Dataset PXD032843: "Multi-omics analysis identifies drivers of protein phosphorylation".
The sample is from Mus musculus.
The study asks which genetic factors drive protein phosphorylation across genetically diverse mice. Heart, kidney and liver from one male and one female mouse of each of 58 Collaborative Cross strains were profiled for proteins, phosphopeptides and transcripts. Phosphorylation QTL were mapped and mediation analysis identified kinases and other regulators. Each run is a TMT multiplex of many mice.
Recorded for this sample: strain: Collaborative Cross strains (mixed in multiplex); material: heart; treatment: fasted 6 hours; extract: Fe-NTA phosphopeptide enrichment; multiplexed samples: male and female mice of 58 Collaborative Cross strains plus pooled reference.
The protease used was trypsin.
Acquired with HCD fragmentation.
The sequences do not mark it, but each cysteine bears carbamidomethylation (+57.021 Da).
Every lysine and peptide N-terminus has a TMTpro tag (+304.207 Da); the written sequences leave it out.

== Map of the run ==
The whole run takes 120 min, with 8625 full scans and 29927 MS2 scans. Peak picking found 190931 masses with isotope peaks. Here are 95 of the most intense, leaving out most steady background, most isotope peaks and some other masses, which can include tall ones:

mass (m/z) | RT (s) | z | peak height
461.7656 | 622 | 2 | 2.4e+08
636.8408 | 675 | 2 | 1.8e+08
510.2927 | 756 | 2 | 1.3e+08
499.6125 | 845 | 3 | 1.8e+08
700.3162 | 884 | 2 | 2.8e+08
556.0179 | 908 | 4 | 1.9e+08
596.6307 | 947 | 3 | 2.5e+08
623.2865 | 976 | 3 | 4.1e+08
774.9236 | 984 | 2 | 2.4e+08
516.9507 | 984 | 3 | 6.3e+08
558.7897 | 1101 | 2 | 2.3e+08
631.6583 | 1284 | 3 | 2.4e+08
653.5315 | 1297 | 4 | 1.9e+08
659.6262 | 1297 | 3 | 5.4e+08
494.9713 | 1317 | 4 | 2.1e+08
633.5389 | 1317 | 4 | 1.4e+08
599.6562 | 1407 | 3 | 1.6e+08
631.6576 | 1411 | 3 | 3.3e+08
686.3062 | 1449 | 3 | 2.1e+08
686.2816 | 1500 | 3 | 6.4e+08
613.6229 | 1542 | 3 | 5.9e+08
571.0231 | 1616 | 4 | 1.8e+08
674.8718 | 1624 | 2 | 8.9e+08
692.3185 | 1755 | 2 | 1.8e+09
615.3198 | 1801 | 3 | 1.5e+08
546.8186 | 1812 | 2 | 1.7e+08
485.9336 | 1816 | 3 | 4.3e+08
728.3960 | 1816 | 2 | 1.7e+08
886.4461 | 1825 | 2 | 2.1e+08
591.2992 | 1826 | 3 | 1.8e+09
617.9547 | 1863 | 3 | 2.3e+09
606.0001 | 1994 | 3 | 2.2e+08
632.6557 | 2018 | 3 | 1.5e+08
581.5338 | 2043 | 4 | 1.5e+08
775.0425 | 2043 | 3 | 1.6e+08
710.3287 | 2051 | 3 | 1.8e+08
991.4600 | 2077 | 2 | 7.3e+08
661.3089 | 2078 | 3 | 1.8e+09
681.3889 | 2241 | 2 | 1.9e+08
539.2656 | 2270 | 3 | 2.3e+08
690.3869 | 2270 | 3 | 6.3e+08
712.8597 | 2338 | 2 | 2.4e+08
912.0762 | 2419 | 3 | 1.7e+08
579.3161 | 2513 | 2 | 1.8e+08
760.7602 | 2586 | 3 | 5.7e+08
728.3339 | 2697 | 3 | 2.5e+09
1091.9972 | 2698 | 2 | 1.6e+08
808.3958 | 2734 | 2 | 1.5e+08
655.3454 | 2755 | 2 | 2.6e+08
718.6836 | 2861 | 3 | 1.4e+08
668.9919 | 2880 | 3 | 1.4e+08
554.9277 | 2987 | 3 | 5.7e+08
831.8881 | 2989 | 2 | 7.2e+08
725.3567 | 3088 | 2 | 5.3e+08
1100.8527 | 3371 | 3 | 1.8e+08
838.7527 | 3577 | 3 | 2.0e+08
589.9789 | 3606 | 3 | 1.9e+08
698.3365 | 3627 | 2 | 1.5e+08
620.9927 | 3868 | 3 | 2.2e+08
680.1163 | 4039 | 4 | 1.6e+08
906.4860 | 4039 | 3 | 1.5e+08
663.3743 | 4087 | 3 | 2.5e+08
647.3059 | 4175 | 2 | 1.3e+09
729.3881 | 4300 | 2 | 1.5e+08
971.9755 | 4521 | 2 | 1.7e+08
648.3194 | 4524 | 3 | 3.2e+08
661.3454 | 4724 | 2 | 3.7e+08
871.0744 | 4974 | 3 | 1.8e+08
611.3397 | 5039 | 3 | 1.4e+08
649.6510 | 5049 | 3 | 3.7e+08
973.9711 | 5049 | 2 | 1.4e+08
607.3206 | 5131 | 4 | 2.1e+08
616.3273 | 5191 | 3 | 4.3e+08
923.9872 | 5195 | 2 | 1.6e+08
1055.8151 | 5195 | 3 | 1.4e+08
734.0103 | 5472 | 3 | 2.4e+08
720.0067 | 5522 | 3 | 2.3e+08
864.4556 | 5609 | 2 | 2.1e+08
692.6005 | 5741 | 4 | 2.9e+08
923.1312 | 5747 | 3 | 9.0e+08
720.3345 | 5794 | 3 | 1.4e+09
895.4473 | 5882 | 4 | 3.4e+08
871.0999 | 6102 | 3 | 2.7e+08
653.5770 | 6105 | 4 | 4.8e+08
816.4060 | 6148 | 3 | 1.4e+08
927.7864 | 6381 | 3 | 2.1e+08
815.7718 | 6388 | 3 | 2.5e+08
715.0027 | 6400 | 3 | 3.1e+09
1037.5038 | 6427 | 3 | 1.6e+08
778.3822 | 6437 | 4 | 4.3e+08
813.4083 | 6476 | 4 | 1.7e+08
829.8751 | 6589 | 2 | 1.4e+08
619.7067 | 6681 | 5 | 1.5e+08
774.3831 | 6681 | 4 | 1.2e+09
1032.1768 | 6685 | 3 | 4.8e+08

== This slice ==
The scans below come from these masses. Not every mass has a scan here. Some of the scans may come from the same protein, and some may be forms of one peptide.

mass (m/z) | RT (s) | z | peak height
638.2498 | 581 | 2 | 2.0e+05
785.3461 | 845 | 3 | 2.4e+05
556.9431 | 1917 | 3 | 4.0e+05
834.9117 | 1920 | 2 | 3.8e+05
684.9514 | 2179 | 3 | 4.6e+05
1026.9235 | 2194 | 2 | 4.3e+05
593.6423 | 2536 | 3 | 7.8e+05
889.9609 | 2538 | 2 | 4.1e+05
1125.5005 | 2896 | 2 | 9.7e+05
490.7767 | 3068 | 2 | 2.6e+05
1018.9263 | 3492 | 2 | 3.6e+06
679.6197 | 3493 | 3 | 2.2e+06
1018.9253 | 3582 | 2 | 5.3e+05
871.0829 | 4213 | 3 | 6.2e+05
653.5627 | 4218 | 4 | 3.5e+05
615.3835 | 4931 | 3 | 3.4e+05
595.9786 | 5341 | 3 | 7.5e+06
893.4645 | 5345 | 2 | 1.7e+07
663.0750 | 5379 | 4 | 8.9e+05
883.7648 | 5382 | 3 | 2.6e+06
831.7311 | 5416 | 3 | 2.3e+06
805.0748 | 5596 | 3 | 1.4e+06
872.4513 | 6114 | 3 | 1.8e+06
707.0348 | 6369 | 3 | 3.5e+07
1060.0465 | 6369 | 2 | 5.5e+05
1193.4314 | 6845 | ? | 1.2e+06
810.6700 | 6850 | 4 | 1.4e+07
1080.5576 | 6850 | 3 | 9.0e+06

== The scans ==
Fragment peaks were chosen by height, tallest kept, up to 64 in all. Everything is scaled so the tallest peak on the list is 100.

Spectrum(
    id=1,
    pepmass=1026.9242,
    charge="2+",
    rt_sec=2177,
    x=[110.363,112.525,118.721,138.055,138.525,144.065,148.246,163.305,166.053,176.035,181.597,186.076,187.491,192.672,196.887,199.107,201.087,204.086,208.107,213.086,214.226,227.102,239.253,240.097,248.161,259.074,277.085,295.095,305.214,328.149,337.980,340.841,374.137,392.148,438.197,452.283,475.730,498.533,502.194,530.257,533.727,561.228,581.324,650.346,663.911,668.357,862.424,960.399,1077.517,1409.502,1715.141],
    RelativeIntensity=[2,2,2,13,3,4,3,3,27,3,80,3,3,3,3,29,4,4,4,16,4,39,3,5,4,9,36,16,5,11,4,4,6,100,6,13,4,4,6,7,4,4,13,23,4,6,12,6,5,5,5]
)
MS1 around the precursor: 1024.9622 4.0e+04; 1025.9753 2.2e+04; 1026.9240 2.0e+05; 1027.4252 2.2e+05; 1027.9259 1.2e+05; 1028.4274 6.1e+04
Sequence: FES[Phospho]PDSQASAEQPEM[Oxidation]
How sure: secure, 98%
Next best: none in contention
Protein: Vacuolar protein sorting-associated protein 26A (Vps26a, P40336)
Assignments: 166.053 y1 | 199.107 internal PE-CO | 201.087 internal AE | 213.086 internal PD | 227.102 internal PE | 277.085 y2-H2O | 295.095 y2 | 305.214 intact tag | 328.149 y3-CH4SO | 374.137 y3-H2O | 392.148 y3 | 452.283 b1 | 502.194 y4-H2O | 581.324 b2 | 650.346 b3-H3PO4 | 862.424 b5-H3PO4 | 960.399 b5 | 1077.517 b7-H3PO4

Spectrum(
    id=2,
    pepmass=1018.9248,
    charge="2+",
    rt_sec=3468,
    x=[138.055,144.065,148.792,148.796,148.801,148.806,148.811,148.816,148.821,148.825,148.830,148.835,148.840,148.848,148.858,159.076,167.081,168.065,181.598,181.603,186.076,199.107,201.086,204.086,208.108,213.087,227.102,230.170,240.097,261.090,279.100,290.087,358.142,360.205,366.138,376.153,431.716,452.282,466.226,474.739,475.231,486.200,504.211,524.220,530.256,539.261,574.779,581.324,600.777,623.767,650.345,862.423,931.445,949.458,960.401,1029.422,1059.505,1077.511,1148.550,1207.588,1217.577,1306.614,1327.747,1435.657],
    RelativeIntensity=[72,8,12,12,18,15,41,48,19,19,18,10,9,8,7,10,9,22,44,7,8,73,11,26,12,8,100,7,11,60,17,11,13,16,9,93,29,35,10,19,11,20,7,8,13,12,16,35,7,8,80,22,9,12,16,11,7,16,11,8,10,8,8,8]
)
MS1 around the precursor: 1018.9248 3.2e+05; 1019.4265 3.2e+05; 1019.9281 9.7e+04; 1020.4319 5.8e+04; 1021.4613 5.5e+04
Compared with scan 1, the neutral mass is about 16.00 Da lighter. The peaks in common include that scan's b1, b2 and b5. Moved by the same mass: that scan's y2 to 279.100, y3 to 376.153.
Sequence: FES[Phospho]PDSQASAEQPEM
How sure: secure, 99%
Next best: none in contention
Protein: Vacuolar protein sorting-associated protein 26A (Vps26a, P40336)
Assignments: 261.090 y2-H2O | 279.100 y2 | 358.142 y3-H2O | 376.153 y3 | 452.282 b1 | 486.200 y4-H2O | 504.211 y4 | 581.324 b2 | 650.345 b3-H3PO4 | 862.423 b5-H3PO4 | 949.458 b6-H3PO4 | 960.401 b5 | 1029.422 b6-H2O | 1077.511 b7-H3PO4 | 1148.550 b8-H3PO4 | 1306.614 b10-H3PO4 | 1435.657 b11-H3PO4

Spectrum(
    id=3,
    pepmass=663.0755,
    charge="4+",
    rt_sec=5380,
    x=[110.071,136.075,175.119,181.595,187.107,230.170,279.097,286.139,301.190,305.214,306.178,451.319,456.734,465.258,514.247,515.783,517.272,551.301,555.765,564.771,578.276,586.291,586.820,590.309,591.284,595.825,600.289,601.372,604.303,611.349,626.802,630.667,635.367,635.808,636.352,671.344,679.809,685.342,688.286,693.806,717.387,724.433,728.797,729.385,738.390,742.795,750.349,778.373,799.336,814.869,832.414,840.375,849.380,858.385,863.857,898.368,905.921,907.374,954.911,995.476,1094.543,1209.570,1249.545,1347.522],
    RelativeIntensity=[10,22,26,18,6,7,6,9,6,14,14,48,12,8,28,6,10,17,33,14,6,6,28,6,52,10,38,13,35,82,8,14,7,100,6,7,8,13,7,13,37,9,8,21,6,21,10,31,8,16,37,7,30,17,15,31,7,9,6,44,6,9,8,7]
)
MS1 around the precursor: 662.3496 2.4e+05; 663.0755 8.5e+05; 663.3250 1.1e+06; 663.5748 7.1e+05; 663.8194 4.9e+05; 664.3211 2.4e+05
Sequence: RGT[Phospho]GGVDTAAVADVYDISNIDR
How sure: secure, 99%
Next best: none in contention
Protein: Creatine kinase S-type, mitochondrial (Ckmt2, Q6P8J7)
Assignments: 136.075 immonium Y | 175.119 y1 | 279.097 internal YD | 286.139 internal VAD | 301.190 b3-H3PO4^2+ | 305.214 intact tag | 456.734 b6^2+ | 465.258 b7-H3PO4^2+ | 514.247 b7^2+ | 515.783 b8-H3PO4^2+ | 517.272 y4 | 551.301 b9-H3PO4^2+ | 555.765 b8-H2O^2+ | 564.771 b8^2+ | 586.291 y5-H2O | 586.820 b10-H3PO4^2+ | 591.284 b9-H2O^2+ | 600.289 b9^2+ | 601.372 b3-H3PO4 | 604.303 y5 | 626.802 b10-H2O^2+ | 635.808 b10^2+ | 636.352 b11-H3PO4^2+ | 685.342 b11^2+ | 717.387 y6 | 729.385 b13-H3PO4^2+ | 778.373 b13^2+ | 832.414 y7 | 995.476 y8 | 1094.543 y9 | 1209.570 y10

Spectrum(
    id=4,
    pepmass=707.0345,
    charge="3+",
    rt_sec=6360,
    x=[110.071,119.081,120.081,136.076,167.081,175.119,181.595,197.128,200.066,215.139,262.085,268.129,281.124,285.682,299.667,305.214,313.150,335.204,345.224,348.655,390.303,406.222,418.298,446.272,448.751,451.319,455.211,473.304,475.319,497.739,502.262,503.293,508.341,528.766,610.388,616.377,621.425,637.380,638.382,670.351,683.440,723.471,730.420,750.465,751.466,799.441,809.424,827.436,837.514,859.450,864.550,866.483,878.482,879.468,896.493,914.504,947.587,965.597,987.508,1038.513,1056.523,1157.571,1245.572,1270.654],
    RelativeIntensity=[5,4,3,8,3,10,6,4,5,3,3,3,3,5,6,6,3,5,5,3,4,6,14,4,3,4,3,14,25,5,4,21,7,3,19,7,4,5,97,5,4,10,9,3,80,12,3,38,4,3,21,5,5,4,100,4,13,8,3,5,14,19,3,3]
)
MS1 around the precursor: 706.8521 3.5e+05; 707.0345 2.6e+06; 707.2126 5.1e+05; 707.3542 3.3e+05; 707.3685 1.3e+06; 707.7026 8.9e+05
Sequence: LGYILTCPS[Phospho]NLGTGLR
How sure: secure, 99%
Next best: none in contention
Protein: Creatine kinase S-type, mitochondrial (Ckmt2, Q6P8J7) (or a close relative)
Assignments: 136.076 immonium Y | 175.119 y1 | 197.128 internal LT-H2O | 215.139 internal LT | 262.085 internal TC | 305.214 intact tag | 345.224 y3 | 390.303 a1 | 418.298 b1 | 446.272 y4 | 448.751 y9-H3PO4^2+ | 475.319 b2 | 497.739 y9^2+ | 503.293 y5 | 528.766 y10-H3PO4^2+ | 610.388 a3 | 616.377 y6 | 638.382 b3 | 723.471 a4 | 730.420 y7 | 751.466 b4 | 799.441 y8-H3PO4 | 864.550 b5 | 896.493 y9-H3PO4 | 947.587 b6-H2O | 965.597 b6 | 1056.523 y10-H3PO4 | 1157.571 y11-H3PO4 | 1270.654 y12-H3PO4

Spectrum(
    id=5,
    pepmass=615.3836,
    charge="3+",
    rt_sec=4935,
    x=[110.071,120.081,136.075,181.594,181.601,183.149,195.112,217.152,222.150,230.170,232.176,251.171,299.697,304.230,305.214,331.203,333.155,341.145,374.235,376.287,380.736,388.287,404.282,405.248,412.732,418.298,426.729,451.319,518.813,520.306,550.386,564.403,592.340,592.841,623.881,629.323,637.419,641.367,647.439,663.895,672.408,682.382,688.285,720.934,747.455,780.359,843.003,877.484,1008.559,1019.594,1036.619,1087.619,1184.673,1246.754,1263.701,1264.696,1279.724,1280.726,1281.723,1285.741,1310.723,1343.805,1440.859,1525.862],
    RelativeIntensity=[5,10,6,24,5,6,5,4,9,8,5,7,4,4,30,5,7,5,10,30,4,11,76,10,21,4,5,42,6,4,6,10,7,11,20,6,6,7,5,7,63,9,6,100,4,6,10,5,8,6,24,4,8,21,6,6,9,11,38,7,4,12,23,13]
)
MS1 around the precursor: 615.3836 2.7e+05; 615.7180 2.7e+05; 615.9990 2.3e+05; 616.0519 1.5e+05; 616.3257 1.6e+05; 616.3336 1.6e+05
Sequence: VPPPLPQFGRK
How sure: secure, 99%
Next best: none in contention
Protein: Creatine kinase S-type, mitochondrial (Ckmt2, Q6P8J7)
Assignments: 120.081 immonium F | 195.112 internal PP | 305.214 intact tag | 333.155 internal QFG | 376.287 a1 | 404.282 b1 | 405.248 internal PPPL | 451.319 y1 | 518.813 y6^2+ | 623.881 y8^2+ | 663.895 y9-NH3^2+ | 672.408 y9^2+ | 720.934 y10^2+ | 1019.594 y6-NH3 | 1036.619 y6 | 1246.754 y8 | 1343.805 y9 | 1440.859 y10

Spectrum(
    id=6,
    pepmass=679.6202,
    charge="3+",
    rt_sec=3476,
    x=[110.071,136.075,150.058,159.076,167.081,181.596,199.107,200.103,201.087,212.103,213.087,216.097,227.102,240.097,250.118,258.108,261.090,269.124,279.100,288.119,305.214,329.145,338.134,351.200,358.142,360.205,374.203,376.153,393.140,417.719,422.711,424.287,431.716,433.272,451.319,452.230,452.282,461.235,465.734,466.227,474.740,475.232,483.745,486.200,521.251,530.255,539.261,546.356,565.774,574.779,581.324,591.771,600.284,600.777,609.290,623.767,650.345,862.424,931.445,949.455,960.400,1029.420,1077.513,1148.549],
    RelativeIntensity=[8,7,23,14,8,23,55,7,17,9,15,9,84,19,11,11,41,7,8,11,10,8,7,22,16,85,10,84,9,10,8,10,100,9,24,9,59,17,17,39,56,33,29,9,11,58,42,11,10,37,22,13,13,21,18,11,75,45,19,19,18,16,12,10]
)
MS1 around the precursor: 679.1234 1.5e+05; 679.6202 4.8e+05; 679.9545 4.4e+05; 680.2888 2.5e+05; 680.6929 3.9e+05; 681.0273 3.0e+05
Same neutral mass as scan 2, in a different charge state and at about the same time. Shared peaks include scan 2's b1, b2, b5, y2 and y3.
Sequence: FES[Phospho]PDSQASAEQPEM
How sure: secure, 99%
Next best: none in contention
Protein: Vacuolar protein sorting-associated protein 26A (Vps26a, P40336)
Assignments: 150.058 y1 | 261.090 y2-H2O | 279.100 y2 | 288.119 internal SAE | 305.214 intact tag | 329.145 internal AEQ | 358.142 y3-H2O | 376.153 y3 | 424.287 a1 | 452.282 b1 | 486.200 y4-H2O | 581.324 b2 | 650.345 b3-H3PO4 | 862.424 b5-H3PO4 | 949.455 b6-H3PO4 | 960.400 b5 | 1029.420 b6-H2O | 1077.513 b7-H3PO4 | 1148.549 b8-H3PO4

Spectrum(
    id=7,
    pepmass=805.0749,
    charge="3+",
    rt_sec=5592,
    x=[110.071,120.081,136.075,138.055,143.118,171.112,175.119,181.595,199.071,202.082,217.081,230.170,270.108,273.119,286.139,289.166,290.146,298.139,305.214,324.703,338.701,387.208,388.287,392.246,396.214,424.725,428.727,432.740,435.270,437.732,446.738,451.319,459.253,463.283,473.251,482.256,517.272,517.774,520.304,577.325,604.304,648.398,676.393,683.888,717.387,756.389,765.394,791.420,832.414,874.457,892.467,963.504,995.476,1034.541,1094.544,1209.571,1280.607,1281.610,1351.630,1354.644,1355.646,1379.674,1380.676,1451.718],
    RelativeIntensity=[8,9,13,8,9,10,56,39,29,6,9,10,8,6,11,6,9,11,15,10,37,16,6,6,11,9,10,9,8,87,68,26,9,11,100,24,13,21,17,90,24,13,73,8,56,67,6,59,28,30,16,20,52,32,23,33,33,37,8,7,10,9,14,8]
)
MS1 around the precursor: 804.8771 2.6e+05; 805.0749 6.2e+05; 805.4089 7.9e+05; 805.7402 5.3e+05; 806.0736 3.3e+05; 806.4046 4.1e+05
Relative to scan 3, this peptide measures about 236.07 Da lighter. The peaks in common include scan 3's y1, y4, y5, y6, y7, y8, y9 and y10.
Sequence: GTGGVDTAAVADVYDISNIDR
How sure: secure, 99%
Next best: none in contention
Protein: Creatine kinase S-type, mitochondrial (Ckmt2, Q6P8J7)
Assignments: 136.075 immonium Y | 143.118 internal AV-CO | 171.112 internal AV | 175.119 y1 | 199.071 internal DT-H2O | 202.082 internal SN | 217.081 internal DT | 273.119 y2-NH3 | 286.139 internal VAD | 290.146 y2 | 305.214 intact tag | 463.283 b2 | 517.272 y4 | 520.304 b3 | 577.325 b4 | 604.304 y5 | 648.398 a5 | 676.393 b5 | 717.387 y6 | 791.420 b6 | 832.414 y7 | 874.457 b7-H2O | 892.467 b7 | 963.504 b8 | 995.476 y8 | 1034.541 b9 | 1094.544 y9 | 1209.571 y10 | 1280.607 y11 | 1281.610 y11 13C | 1379.674 y12 | 1380.676 y12 13C

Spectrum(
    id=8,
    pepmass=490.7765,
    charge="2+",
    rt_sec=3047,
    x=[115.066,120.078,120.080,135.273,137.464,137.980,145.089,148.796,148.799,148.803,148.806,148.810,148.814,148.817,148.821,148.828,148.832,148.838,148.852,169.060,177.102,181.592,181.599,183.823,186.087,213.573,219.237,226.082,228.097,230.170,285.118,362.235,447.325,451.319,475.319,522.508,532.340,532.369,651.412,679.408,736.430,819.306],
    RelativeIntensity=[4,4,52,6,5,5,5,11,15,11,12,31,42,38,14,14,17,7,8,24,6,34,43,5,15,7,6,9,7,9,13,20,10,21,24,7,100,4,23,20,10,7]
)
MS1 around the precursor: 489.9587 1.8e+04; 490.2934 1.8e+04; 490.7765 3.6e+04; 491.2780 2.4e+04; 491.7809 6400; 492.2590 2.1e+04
Sequence: unknown

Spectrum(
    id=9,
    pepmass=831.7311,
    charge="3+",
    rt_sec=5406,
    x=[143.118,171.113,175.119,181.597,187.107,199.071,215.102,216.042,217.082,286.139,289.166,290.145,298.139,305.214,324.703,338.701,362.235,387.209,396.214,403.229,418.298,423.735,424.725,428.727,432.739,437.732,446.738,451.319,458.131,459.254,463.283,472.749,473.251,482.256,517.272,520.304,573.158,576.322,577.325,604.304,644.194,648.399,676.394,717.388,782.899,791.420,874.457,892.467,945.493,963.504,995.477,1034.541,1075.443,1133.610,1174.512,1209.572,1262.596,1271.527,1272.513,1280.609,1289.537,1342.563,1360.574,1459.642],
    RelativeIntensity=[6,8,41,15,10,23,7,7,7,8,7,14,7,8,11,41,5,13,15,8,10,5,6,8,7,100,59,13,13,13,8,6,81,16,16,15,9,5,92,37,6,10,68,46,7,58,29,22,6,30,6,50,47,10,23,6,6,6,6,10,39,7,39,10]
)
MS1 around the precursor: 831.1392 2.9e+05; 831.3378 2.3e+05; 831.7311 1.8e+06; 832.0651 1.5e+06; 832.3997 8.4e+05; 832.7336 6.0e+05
Relative to scan 7, the neutral mass is about 79.97 Da heavier. The peaks in common include scan 7's b7, b8, b9, y1, y2, y4, y5 and y6. Shifted by that mass: that scan's y8 to 1075.443, y9 to 1174.512, y10 to 1289.537, y11 to 1360.574, y12 to 1459.642.
Sequence: GTGGVDTAAVADVY[Phospho]DISNIDR
How sure: secure, 99%
Next best: none in contention
Protein: Creatine kinase S-type, mitochondrial (Ckmt2, Q6P8J7)
Assignments: 143.118 internal AV-CO | 171.113 internal AV | 175.119 y1 | 187.107 internal VD-CO | 199.071 internal DT-H2O | 215.102 internal VD | 216.042 immonium Y(ph) | 217.082 internal DT | 286.139 internal VAD | 290.145 y2 | 305.214 intact tag | 362.235 b1 | 403.229 y3 | 458.131 internal DVY[Phospho] | 463.283 b2 | 517.272 y4 | 520.304 b3 | 573.158 internal DVY[Phospho]D | 577.325 b4 | 604.304 y5 | 648.399 a5 | 676.394 b5 | 717.388 y6 | 791.420 b6 | 874.457 b7-H2O | 892.467 b7 | 945.493 b8-H2O | 963.504 b8 | 1034.541 b9 | 1075.443 y8 | 1133.610 b10 | 1174.512 y9 | 1271.527 y10-H2O | 1272.513 y10-NH3 | 1289.537 y10 | 1342.563 y11-H2O | 1360.574 y11 | 1459.642 y12

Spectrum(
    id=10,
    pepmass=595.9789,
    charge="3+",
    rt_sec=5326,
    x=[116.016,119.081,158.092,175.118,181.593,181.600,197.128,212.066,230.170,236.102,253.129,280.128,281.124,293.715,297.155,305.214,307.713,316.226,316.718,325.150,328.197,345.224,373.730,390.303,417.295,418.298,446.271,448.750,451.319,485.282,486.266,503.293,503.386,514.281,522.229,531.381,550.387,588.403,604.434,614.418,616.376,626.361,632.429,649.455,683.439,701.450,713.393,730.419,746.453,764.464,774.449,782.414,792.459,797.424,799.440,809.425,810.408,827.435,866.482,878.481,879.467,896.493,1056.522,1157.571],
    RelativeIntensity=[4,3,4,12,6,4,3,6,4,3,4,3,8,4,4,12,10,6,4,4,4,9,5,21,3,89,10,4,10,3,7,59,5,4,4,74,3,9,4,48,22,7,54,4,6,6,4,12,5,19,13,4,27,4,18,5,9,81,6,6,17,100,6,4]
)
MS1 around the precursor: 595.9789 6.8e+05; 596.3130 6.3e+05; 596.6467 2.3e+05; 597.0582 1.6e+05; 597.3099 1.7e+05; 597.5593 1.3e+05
Relative to scan 4, this peptide measures about 333.17 Da lighter. The peaks in common include scan 4's b1, y1, y3, y4, y5, y6 and y7. Moved by the same mass: scan 4's b5 to 531.381 (b2 here), b6 to 632.429 (b3 here).
Sequence: ILTCPS[Phospho]NLGTGLR
How sure: secure, 99%
Next best: none in contention
Protein: Creatine kinase S-type, mitochondrial (Ckmt2, Q6P8J7) (or a close relative)
Assignments: 158.092 y1-NH3 | 175.118 y1 | 305.214 intact tag | 328.197 y3-NH3 | 345.224 y3 | 390.303 a1 | 418.298 b1 | 446.271 y4 | 448.750 y9-H3PO4^2+ | 485.282 y5-H2O | 486.266 y5-NH3 | 503.293 y5 | 503.386 a2 | 531.381 b2 | 604.434 a3 | 614.418 b3-H2O | 616.376 y6 | 632.429 b3 | 713.393 y7-NH3 | 730.419 y7 | 764.464 a4 | 774.449 b4-H2O | 792.459 b4 | 799.440 y8-H3PO4 | 896.493 y9-H3PO4 | 1157.571 y11-H3PO4

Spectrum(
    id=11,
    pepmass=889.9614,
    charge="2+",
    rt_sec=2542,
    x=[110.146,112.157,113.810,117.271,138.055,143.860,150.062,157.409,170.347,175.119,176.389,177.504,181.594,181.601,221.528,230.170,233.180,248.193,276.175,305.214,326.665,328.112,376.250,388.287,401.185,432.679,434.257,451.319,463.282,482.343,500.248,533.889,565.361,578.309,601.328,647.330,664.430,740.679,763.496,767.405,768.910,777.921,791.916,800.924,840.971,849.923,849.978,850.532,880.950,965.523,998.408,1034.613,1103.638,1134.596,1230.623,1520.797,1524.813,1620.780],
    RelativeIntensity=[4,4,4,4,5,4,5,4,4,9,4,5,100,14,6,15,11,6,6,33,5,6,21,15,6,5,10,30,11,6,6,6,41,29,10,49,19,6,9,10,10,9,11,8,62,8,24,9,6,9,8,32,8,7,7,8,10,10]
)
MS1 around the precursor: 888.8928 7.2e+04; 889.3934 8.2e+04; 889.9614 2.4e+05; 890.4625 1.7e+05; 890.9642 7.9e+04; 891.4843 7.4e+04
Sequence: ASDS[Phospho]PSSVVNK
How sure: secure, 99%
Next best: none in contention
Protein: DDB1 and CUL4 associated factor 6 (Dcaf6, A0A0A6YW54)
Assignments: 305.214 intact tag | 376.250 b1 | 451.319 y1 | 463.282 b2 | 565.361 y2 | 578.309 b3 | 647.330 b4-H3PO4 | 664.430 y3 | 763.496 y4 | 840.971 parent-H3PO4^2+ | 850.532 y5 | 880.950 parent-H2O^2+ | 998.408 b7-H2O | 1034.613 y7 | 1103.638 y8-H3PO4 | 1230.623 b10-H3PO4

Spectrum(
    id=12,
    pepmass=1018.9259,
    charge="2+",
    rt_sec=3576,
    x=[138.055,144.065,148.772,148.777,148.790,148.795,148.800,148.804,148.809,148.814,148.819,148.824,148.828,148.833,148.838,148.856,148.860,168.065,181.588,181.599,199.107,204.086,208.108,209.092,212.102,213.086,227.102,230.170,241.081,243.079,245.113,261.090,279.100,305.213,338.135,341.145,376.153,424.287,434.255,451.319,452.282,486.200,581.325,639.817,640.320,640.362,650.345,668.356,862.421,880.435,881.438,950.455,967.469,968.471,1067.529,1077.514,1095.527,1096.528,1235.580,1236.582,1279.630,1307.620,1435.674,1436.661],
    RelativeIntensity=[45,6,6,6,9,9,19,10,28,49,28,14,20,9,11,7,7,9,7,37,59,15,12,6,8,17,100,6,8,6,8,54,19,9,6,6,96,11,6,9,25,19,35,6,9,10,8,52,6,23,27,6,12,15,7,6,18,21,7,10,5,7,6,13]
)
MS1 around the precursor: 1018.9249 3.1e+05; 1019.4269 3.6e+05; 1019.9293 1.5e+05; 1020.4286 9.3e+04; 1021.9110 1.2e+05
Same neutral mass as scan 6, at another charge, but 2 min later. A modification may sit on another residue here, which would move the fragments between the two sites. Shared peaks include that scan's b1, b2, y2 and y3.
Sequence: FESPDSQAS[Phospho]AEQPEM
How sure: secure, 99%
Next best: none in contention
Protein: Vacuolar protein sorting-associated protein 26A (Vps26a, P40336)
Assignments: 261.090 y2-H2O | 279.100 y2 | 305.213 intact tag | 376.153 y3 | 424.287 a1 | 452.282 b1 | 486.200 y4-H2O | 581.325 b2 | 640.362 a3 | 650.345 b3-H2O | 668.356 b3 | 862.421 b5-H2O | 880.435 b5 | 967.469 b6 | 1067.529 a7 | 1077.514 b7-H2O | 1095.527 b7 | 1096.528 b7 13C | 1235.580 b9-H3PO4 | 1435.674 b11-H3PO4

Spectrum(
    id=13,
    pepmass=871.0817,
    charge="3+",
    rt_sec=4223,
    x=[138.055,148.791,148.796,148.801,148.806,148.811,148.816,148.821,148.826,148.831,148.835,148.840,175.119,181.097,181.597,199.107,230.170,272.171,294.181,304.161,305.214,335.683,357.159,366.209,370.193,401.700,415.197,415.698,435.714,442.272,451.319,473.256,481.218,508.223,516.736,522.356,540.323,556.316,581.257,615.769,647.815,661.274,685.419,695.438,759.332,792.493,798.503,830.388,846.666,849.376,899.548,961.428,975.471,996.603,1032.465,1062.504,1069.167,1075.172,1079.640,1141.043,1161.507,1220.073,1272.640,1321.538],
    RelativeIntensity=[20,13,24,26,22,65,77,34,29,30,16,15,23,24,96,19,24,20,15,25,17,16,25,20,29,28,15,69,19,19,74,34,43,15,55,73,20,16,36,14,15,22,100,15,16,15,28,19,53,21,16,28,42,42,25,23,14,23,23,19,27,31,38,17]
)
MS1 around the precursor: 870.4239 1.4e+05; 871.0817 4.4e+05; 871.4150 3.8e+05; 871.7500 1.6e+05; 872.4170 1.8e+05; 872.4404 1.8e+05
Sequence: HNNCMAECLT[Phospho]PTIYAK
How sure: secure, 99%
Next best: none in contention
Protein: Creatine kinase S-type, mitochondrial (Ckmt2, Q6P8J7)
Assignments: 181.097 internal PT-H2O | 199.107 internal PT | 305.214 intact tag | 335.683 b3^2+ | 415.698 b4^2+ | 442.272 b1 | 451.319 y1 | 481.218 b5^2+ | 508.223 b6-NH3^2+ | 516.736 b6^2+ | 522.356 y2 | 540.323 y7-H3PO4^2+ | 556.316 b2 | 581.257 b7^2+ | 661.274 b8^2+ | 685.419 y3 | 759.332 b10-H3PO4^2+ | 798.503 y4 | 830.388 b4 | 899.548 y5 | 961.428 b5 | 996.603 y6 | 1032.465 b6 | 1079.640 y7-H3PO4 | 1161.507 b7 | 1321.538 b8

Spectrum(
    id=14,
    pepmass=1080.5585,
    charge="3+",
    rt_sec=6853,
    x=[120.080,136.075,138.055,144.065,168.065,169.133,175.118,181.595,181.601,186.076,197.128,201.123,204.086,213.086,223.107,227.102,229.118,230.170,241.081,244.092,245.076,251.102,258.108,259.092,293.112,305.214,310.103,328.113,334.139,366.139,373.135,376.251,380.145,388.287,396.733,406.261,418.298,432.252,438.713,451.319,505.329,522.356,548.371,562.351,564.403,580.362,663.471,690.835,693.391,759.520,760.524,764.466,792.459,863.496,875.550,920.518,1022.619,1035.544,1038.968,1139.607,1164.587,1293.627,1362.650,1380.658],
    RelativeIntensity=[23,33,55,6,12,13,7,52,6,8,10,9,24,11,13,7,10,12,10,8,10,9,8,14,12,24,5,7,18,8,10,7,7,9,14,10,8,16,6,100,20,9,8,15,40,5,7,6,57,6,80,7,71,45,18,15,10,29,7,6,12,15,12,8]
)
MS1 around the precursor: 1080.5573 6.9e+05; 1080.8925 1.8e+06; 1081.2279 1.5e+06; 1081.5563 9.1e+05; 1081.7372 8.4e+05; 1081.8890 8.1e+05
Sequence: TVGMVAGDEESYEVFADLFDPVIK
How sure: secure, 99%
Next best: none in contention
Protein: Creatine kinase S-type, mitochondrial (Ckmt2, Q6P8J7)
Assignments: 120.080 immonium F | 136.075 immonium Y | 169.133 internal PV-CO | 197.128 internal PV | 201.123 internal EV-CO | 213.086 internal DP | 223.107 internal SY-CO | 229.118 internal EV | 241.081 internal EE-H2O | 244.092 internal AGD | 245.076 internal DE | 251.102 internal SY | 259.092 internal EE | 293.112 internal YE | 305.214 intact tag | 334.139 internal FAD | 373.135 internal AGDE | 380.145 internal ESY | 406.261 b1 | 451.319 y1 | 505.329 b2 | 562.351 b3 | 564.403 y2 | 663.471 y3 | 693.391 b4 | 760.524 y4 | 764.466 a5 | 792.459 b5 | 863.496 b6 | 875.550 y5 | 920.518 b7 | 1022.619 y6 | 1035.544 b8 | 1164.587 b9 | 1293.627 b10 | 1362.650 b11-H2O | 1380.658 b11

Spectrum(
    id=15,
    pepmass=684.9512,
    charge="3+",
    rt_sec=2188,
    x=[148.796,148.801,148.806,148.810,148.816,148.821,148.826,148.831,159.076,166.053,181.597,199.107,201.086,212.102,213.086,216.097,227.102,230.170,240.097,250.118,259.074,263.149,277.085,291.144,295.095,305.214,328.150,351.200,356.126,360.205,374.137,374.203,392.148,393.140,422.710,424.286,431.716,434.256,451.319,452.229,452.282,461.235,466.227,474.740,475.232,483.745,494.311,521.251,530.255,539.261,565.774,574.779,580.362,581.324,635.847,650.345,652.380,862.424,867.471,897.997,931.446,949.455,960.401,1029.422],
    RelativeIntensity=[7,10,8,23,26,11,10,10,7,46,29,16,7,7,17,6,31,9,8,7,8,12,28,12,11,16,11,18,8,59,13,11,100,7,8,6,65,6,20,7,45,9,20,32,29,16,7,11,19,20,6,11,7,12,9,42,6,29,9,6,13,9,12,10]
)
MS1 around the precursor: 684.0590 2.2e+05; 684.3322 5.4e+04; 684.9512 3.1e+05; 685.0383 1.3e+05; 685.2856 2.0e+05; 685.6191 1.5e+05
Same neutral mass as scan 1, at another charge and at about the same time. The peaks in common include scan 1's b1, b2, b5, y1, y2 and y3.
Sequence: FES[Phospho]PDSQASAEQPEM[Oxidation]
How sure: secure, 99%
Next best: none in contention
Protein: Vacuolar protein sorting-associated protein 26A (Vps26a, P40336)
Assignments: 166.053 y1 | 277.085 y2-H2O | 295.095 y2 | 305.214 intact tag | 328.150 y3-CH4SO | 374.137 y3-H2O | 392.148 y3 | 424.286 a1 | 452.282 b1 | 581.324 b2 | 650.345 b3-H3PO4 | 862.424 b5-H3PO4 | 949.455 b6-H3PO4 | 960.401 b5 | 1029.422 b6-H2O

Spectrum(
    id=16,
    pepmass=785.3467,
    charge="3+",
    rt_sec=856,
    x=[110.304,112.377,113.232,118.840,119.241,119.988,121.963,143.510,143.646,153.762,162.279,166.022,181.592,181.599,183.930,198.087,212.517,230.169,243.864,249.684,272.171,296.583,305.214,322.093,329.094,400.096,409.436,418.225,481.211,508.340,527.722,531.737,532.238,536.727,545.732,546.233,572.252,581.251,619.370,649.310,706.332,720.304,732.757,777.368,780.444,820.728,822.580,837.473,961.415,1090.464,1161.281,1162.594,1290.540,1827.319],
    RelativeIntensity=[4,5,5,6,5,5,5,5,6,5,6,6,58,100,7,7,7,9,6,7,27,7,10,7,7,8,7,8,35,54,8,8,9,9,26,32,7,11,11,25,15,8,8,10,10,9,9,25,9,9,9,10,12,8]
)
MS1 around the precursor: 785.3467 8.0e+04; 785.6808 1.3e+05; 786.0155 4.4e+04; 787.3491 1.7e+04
Sequence: DNDGAS[Phospho]DEAEEGGSQGK
How sure: secure, 99%
Next best: none in contention
Protein: Protein phosphatase 1B (Ppm1b, Q99NF7)
Assignments: 305.214 intact tag | 508.340 y2 | 619.370 y3-NH3 | 649.310 b3 | 706.332 b4 | 777.368 b5 | 837.473 y6 | 961.415 b7-H3PO4 | 1090.464 b8-H3PO4 | 1290.540 b10-H3PO4

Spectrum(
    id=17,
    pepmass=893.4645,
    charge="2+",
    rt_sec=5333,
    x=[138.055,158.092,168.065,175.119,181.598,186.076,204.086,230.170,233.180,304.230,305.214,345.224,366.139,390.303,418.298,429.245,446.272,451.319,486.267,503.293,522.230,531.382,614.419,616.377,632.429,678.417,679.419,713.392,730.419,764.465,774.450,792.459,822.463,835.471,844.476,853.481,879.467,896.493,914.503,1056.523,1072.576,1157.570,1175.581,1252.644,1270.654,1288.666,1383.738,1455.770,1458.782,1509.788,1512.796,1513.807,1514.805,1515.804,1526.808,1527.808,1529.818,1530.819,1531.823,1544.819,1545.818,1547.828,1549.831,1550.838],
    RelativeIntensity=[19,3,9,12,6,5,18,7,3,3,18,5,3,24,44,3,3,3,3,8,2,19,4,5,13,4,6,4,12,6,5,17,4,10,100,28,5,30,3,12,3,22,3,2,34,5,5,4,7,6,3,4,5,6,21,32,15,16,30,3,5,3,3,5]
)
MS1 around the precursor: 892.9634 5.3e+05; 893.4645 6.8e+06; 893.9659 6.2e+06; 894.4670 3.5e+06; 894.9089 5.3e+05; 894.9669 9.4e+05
The same neutral mass as scan 10, at another charge and at about the same time. Shared peaks include scan 10's b3, b4, y1, y3, y4, y5, y6 and y7.
Sequence: ILTCPS[Phospho]NLGTGLR
How sure: secure, 99%
Next best: none in contention
Protein: Creatine kinase S-type, mitochondrial (Ckmt2, Q6P8J7) (or a close relative)
Assignments: 158.092 y1-NH3 | 175.119 y1 | 305.214 intact tag | 345.224 y3 | 390.303 a1 | 418.298 b1 | 429.245 y4-NH3 | 446.272 y4 | 486.267 y5-NH3 | 503.293 y5 | 531.382 b2 | 614.419 b3-H2O | 616.377 y6 | 632.429 b3 | 713.392 y7-NH3 | 730.419 y7 | 764.465 a4 | 774.450 b4-H2O | 792.459 b4 | 844.476 parent-H3PO4^2+ | 896.493 y9-H3PO4 | 1072.576 b7-H3PO4 | 1157.570 y11-H3PO4 | 1270.654 y12-H3PO4

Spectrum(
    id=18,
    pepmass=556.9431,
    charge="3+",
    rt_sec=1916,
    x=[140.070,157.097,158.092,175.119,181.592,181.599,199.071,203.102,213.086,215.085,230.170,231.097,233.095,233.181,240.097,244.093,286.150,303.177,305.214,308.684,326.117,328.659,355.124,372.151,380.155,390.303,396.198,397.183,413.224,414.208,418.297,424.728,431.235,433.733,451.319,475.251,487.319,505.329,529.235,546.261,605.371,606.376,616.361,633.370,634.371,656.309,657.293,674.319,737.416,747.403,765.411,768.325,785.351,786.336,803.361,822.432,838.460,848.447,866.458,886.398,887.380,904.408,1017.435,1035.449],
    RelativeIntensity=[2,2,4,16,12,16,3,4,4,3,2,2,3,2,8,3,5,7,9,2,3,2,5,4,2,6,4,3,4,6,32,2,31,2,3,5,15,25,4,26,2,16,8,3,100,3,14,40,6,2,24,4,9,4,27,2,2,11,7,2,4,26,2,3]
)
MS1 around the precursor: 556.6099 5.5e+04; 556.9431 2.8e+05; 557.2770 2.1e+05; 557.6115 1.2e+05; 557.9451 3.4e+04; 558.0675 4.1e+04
Sequence: LSEMTEQDQQR
How sure: secure, 99%
Next best: none in contention
Protein: Creatine kinase S-type, mitochondrial (Ckmt2, Q6P8J7)
Assignments: 158.092 y1-NH3 | 175.119 y1 | 203.102 internal TE-CO | 213.086 internal TE-H2O | 215.085 internal MT-H2O | 231.097 internal TE | 233.095 internal MT | 244.093 internal QD | 286.150 y2-NH3 | 303.177 y2 | 305.214 intact tag | 328.659 y5-H2O^2+ | 372.151 internal QDQ | 390.303 a1 | 413.224 y3-H2O | 414.208 y3-NH3 | 418.297 b1 | 431.235 y3 | 487.319 b2-H2O | 505.329 b2 | 529.235 y4-NH3 | 546.261 y4 | 606.376 a3 | 616.361 b3-H2O | 634.371 b3 | 656.309 y5-H2O | 657.293 y5-NH3 | 674.319 y5 | 737.416 a4 | 747.403 b4-H2O | 765.411 b4 | 785.351 y6-H2O | 786.336 y6-NH3 | 803.361 y6 | 838.460 a5 | 848.447 b5-H2O | 866.458 b5 | 886.398 y7-H2O | 887.380 y7-NH3 | 904.408 y7 | 1017.435 y8-H2O | 1035.449 y8

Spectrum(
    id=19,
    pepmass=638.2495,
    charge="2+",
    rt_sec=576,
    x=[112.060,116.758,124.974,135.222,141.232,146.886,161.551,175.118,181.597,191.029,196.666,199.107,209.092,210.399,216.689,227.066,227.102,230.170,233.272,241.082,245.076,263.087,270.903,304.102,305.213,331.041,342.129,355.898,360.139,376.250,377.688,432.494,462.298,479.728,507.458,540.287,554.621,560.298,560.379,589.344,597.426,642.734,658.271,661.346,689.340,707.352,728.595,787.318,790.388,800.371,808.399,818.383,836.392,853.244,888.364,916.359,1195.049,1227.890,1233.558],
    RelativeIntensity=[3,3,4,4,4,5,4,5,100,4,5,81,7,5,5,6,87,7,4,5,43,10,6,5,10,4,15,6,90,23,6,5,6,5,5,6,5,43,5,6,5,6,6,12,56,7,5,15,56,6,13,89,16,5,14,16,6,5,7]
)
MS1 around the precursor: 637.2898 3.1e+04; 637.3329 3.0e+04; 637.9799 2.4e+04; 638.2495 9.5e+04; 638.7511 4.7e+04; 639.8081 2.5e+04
Sequence: AS[Phospho]DEEPED
How sure: secure, 99%
Next best: none in contention
Protein: DIS3-like exonuclease 2 (Dis3l2, Q8CI75)
Assignments: 199.107 internal EP-CO | 209.092 internal EP-H2O | 227.102 internal EP | 245.076 y2-H2O | 263.087 y2 | 305.213 intact tag | 342.129 y3-H2O | 360.139 y3 | 376.250 b1 | 560.298 b3-H3PO4 | 658.271 b3 | 689.340 b4-H3PO4 | 787.318 b4 | 818.383 b5-H3PO4 | 888.364 a5 | 916.359 b5

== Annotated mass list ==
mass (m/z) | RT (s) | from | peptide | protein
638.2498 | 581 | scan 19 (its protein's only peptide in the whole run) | AS[Phospho]DEEPED | Dis3l2 (rests on one peptide)
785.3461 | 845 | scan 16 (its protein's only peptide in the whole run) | DNDGAS[Phospho]DEAEEGGSQGK | Ppm1b (rests on one peptide)
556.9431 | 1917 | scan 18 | LSEMTEQDQQR | Ckmt2
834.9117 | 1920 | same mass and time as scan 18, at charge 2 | LSEMTEQDQQR | Ckmt2
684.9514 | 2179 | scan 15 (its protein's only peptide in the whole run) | FES[Phospho]PDSQASAEQPEM[Oxidation] | Vps26a (rests on one peptide)
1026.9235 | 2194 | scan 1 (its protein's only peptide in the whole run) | FES[Phospho]PDSQASAEQPEM[Oxidation] | Vps26a (rests on one peptide)
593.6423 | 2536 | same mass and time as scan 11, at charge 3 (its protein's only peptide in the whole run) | ASDS[Phospho]PSSVVNK | Dcaf6 (rests on one peptide)
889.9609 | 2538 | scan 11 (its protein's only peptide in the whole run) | ASDS[Phospho]PSSVVNK | Dcaf6 (rests on one peptide)
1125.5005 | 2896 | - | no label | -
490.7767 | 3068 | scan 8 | no label | -
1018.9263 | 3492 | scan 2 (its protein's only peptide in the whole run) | FES[Phospho]PDSQASAEQPEM | Vps26a (rests on one peptide)
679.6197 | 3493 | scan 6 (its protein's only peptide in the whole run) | FES[Phospho]PDSQASAEQPEM | Vps26a (rests on one peptide)
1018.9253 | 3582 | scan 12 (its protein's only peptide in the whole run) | FESPDSQAS[Phospho]AEQPEM | Vps26a (rests on one peptide)
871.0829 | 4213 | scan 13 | HNNCMAECLT[Phospho]PTIYAK | Ckmt2
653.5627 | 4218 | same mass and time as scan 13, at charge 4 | HNNCMAECLT[Phospho]PTIYAK | Ckmt2
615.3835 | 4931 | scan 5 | VPPPLPQFGRK | Ckmt2
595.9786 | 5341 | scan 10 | ILTCPS[Phospho]NLGTGLR | Ckmt2 (or a close relative)
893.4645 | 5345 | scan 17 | ILTCPS[Phospho]NLGTGLR | Ckmt2 (or a close relative)
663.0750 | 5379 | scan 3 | RGT[Phospho]GGVDTAAVADVYDISNIDR | Ckmt2
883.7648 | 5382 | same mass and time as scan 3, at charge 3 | RGT[Phospho]GGVDTAAVADVYDISNIDR | Ckmt2
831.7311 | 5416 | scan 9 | GTGGVDTAAVADVY[Phospho]DISNIDR | Ckmt2
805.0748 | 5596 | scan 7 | GTGGVDTAAVADVYDISNIDR | Ckmt2
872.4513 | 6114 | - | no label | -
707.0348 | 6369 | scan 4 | LGYILTCPS[Phospho]NLGTGLR | Ckmt2 (or a close relative)
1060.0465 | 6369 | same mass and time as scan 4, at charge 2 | LGYILTCPS[Phospho]NLGTGLR | Ckmt2 (or a close relative)
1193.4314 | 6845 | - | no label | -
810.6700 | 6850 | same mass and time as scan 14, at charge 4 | TVGMVAGDEESYEVFADLFDPVIK | Ckmt2
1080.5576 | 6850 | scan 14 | TVGMVAGDEESYEVFADLFDPVIK | Ckmt2

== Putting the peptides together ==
- Scans 3, 4, 5, 7, 9, 10, 13, 14, 17 and 18: 8 peptides of Creatine kinase S-type, mitochondrial (Ckmt2, Q6P8J7). These scans cover residues 60-75, 105-128, 210-220, 311-326, 354-375 and 409-419 of its 419 residues. 2 of the peptides could also come from a close relative.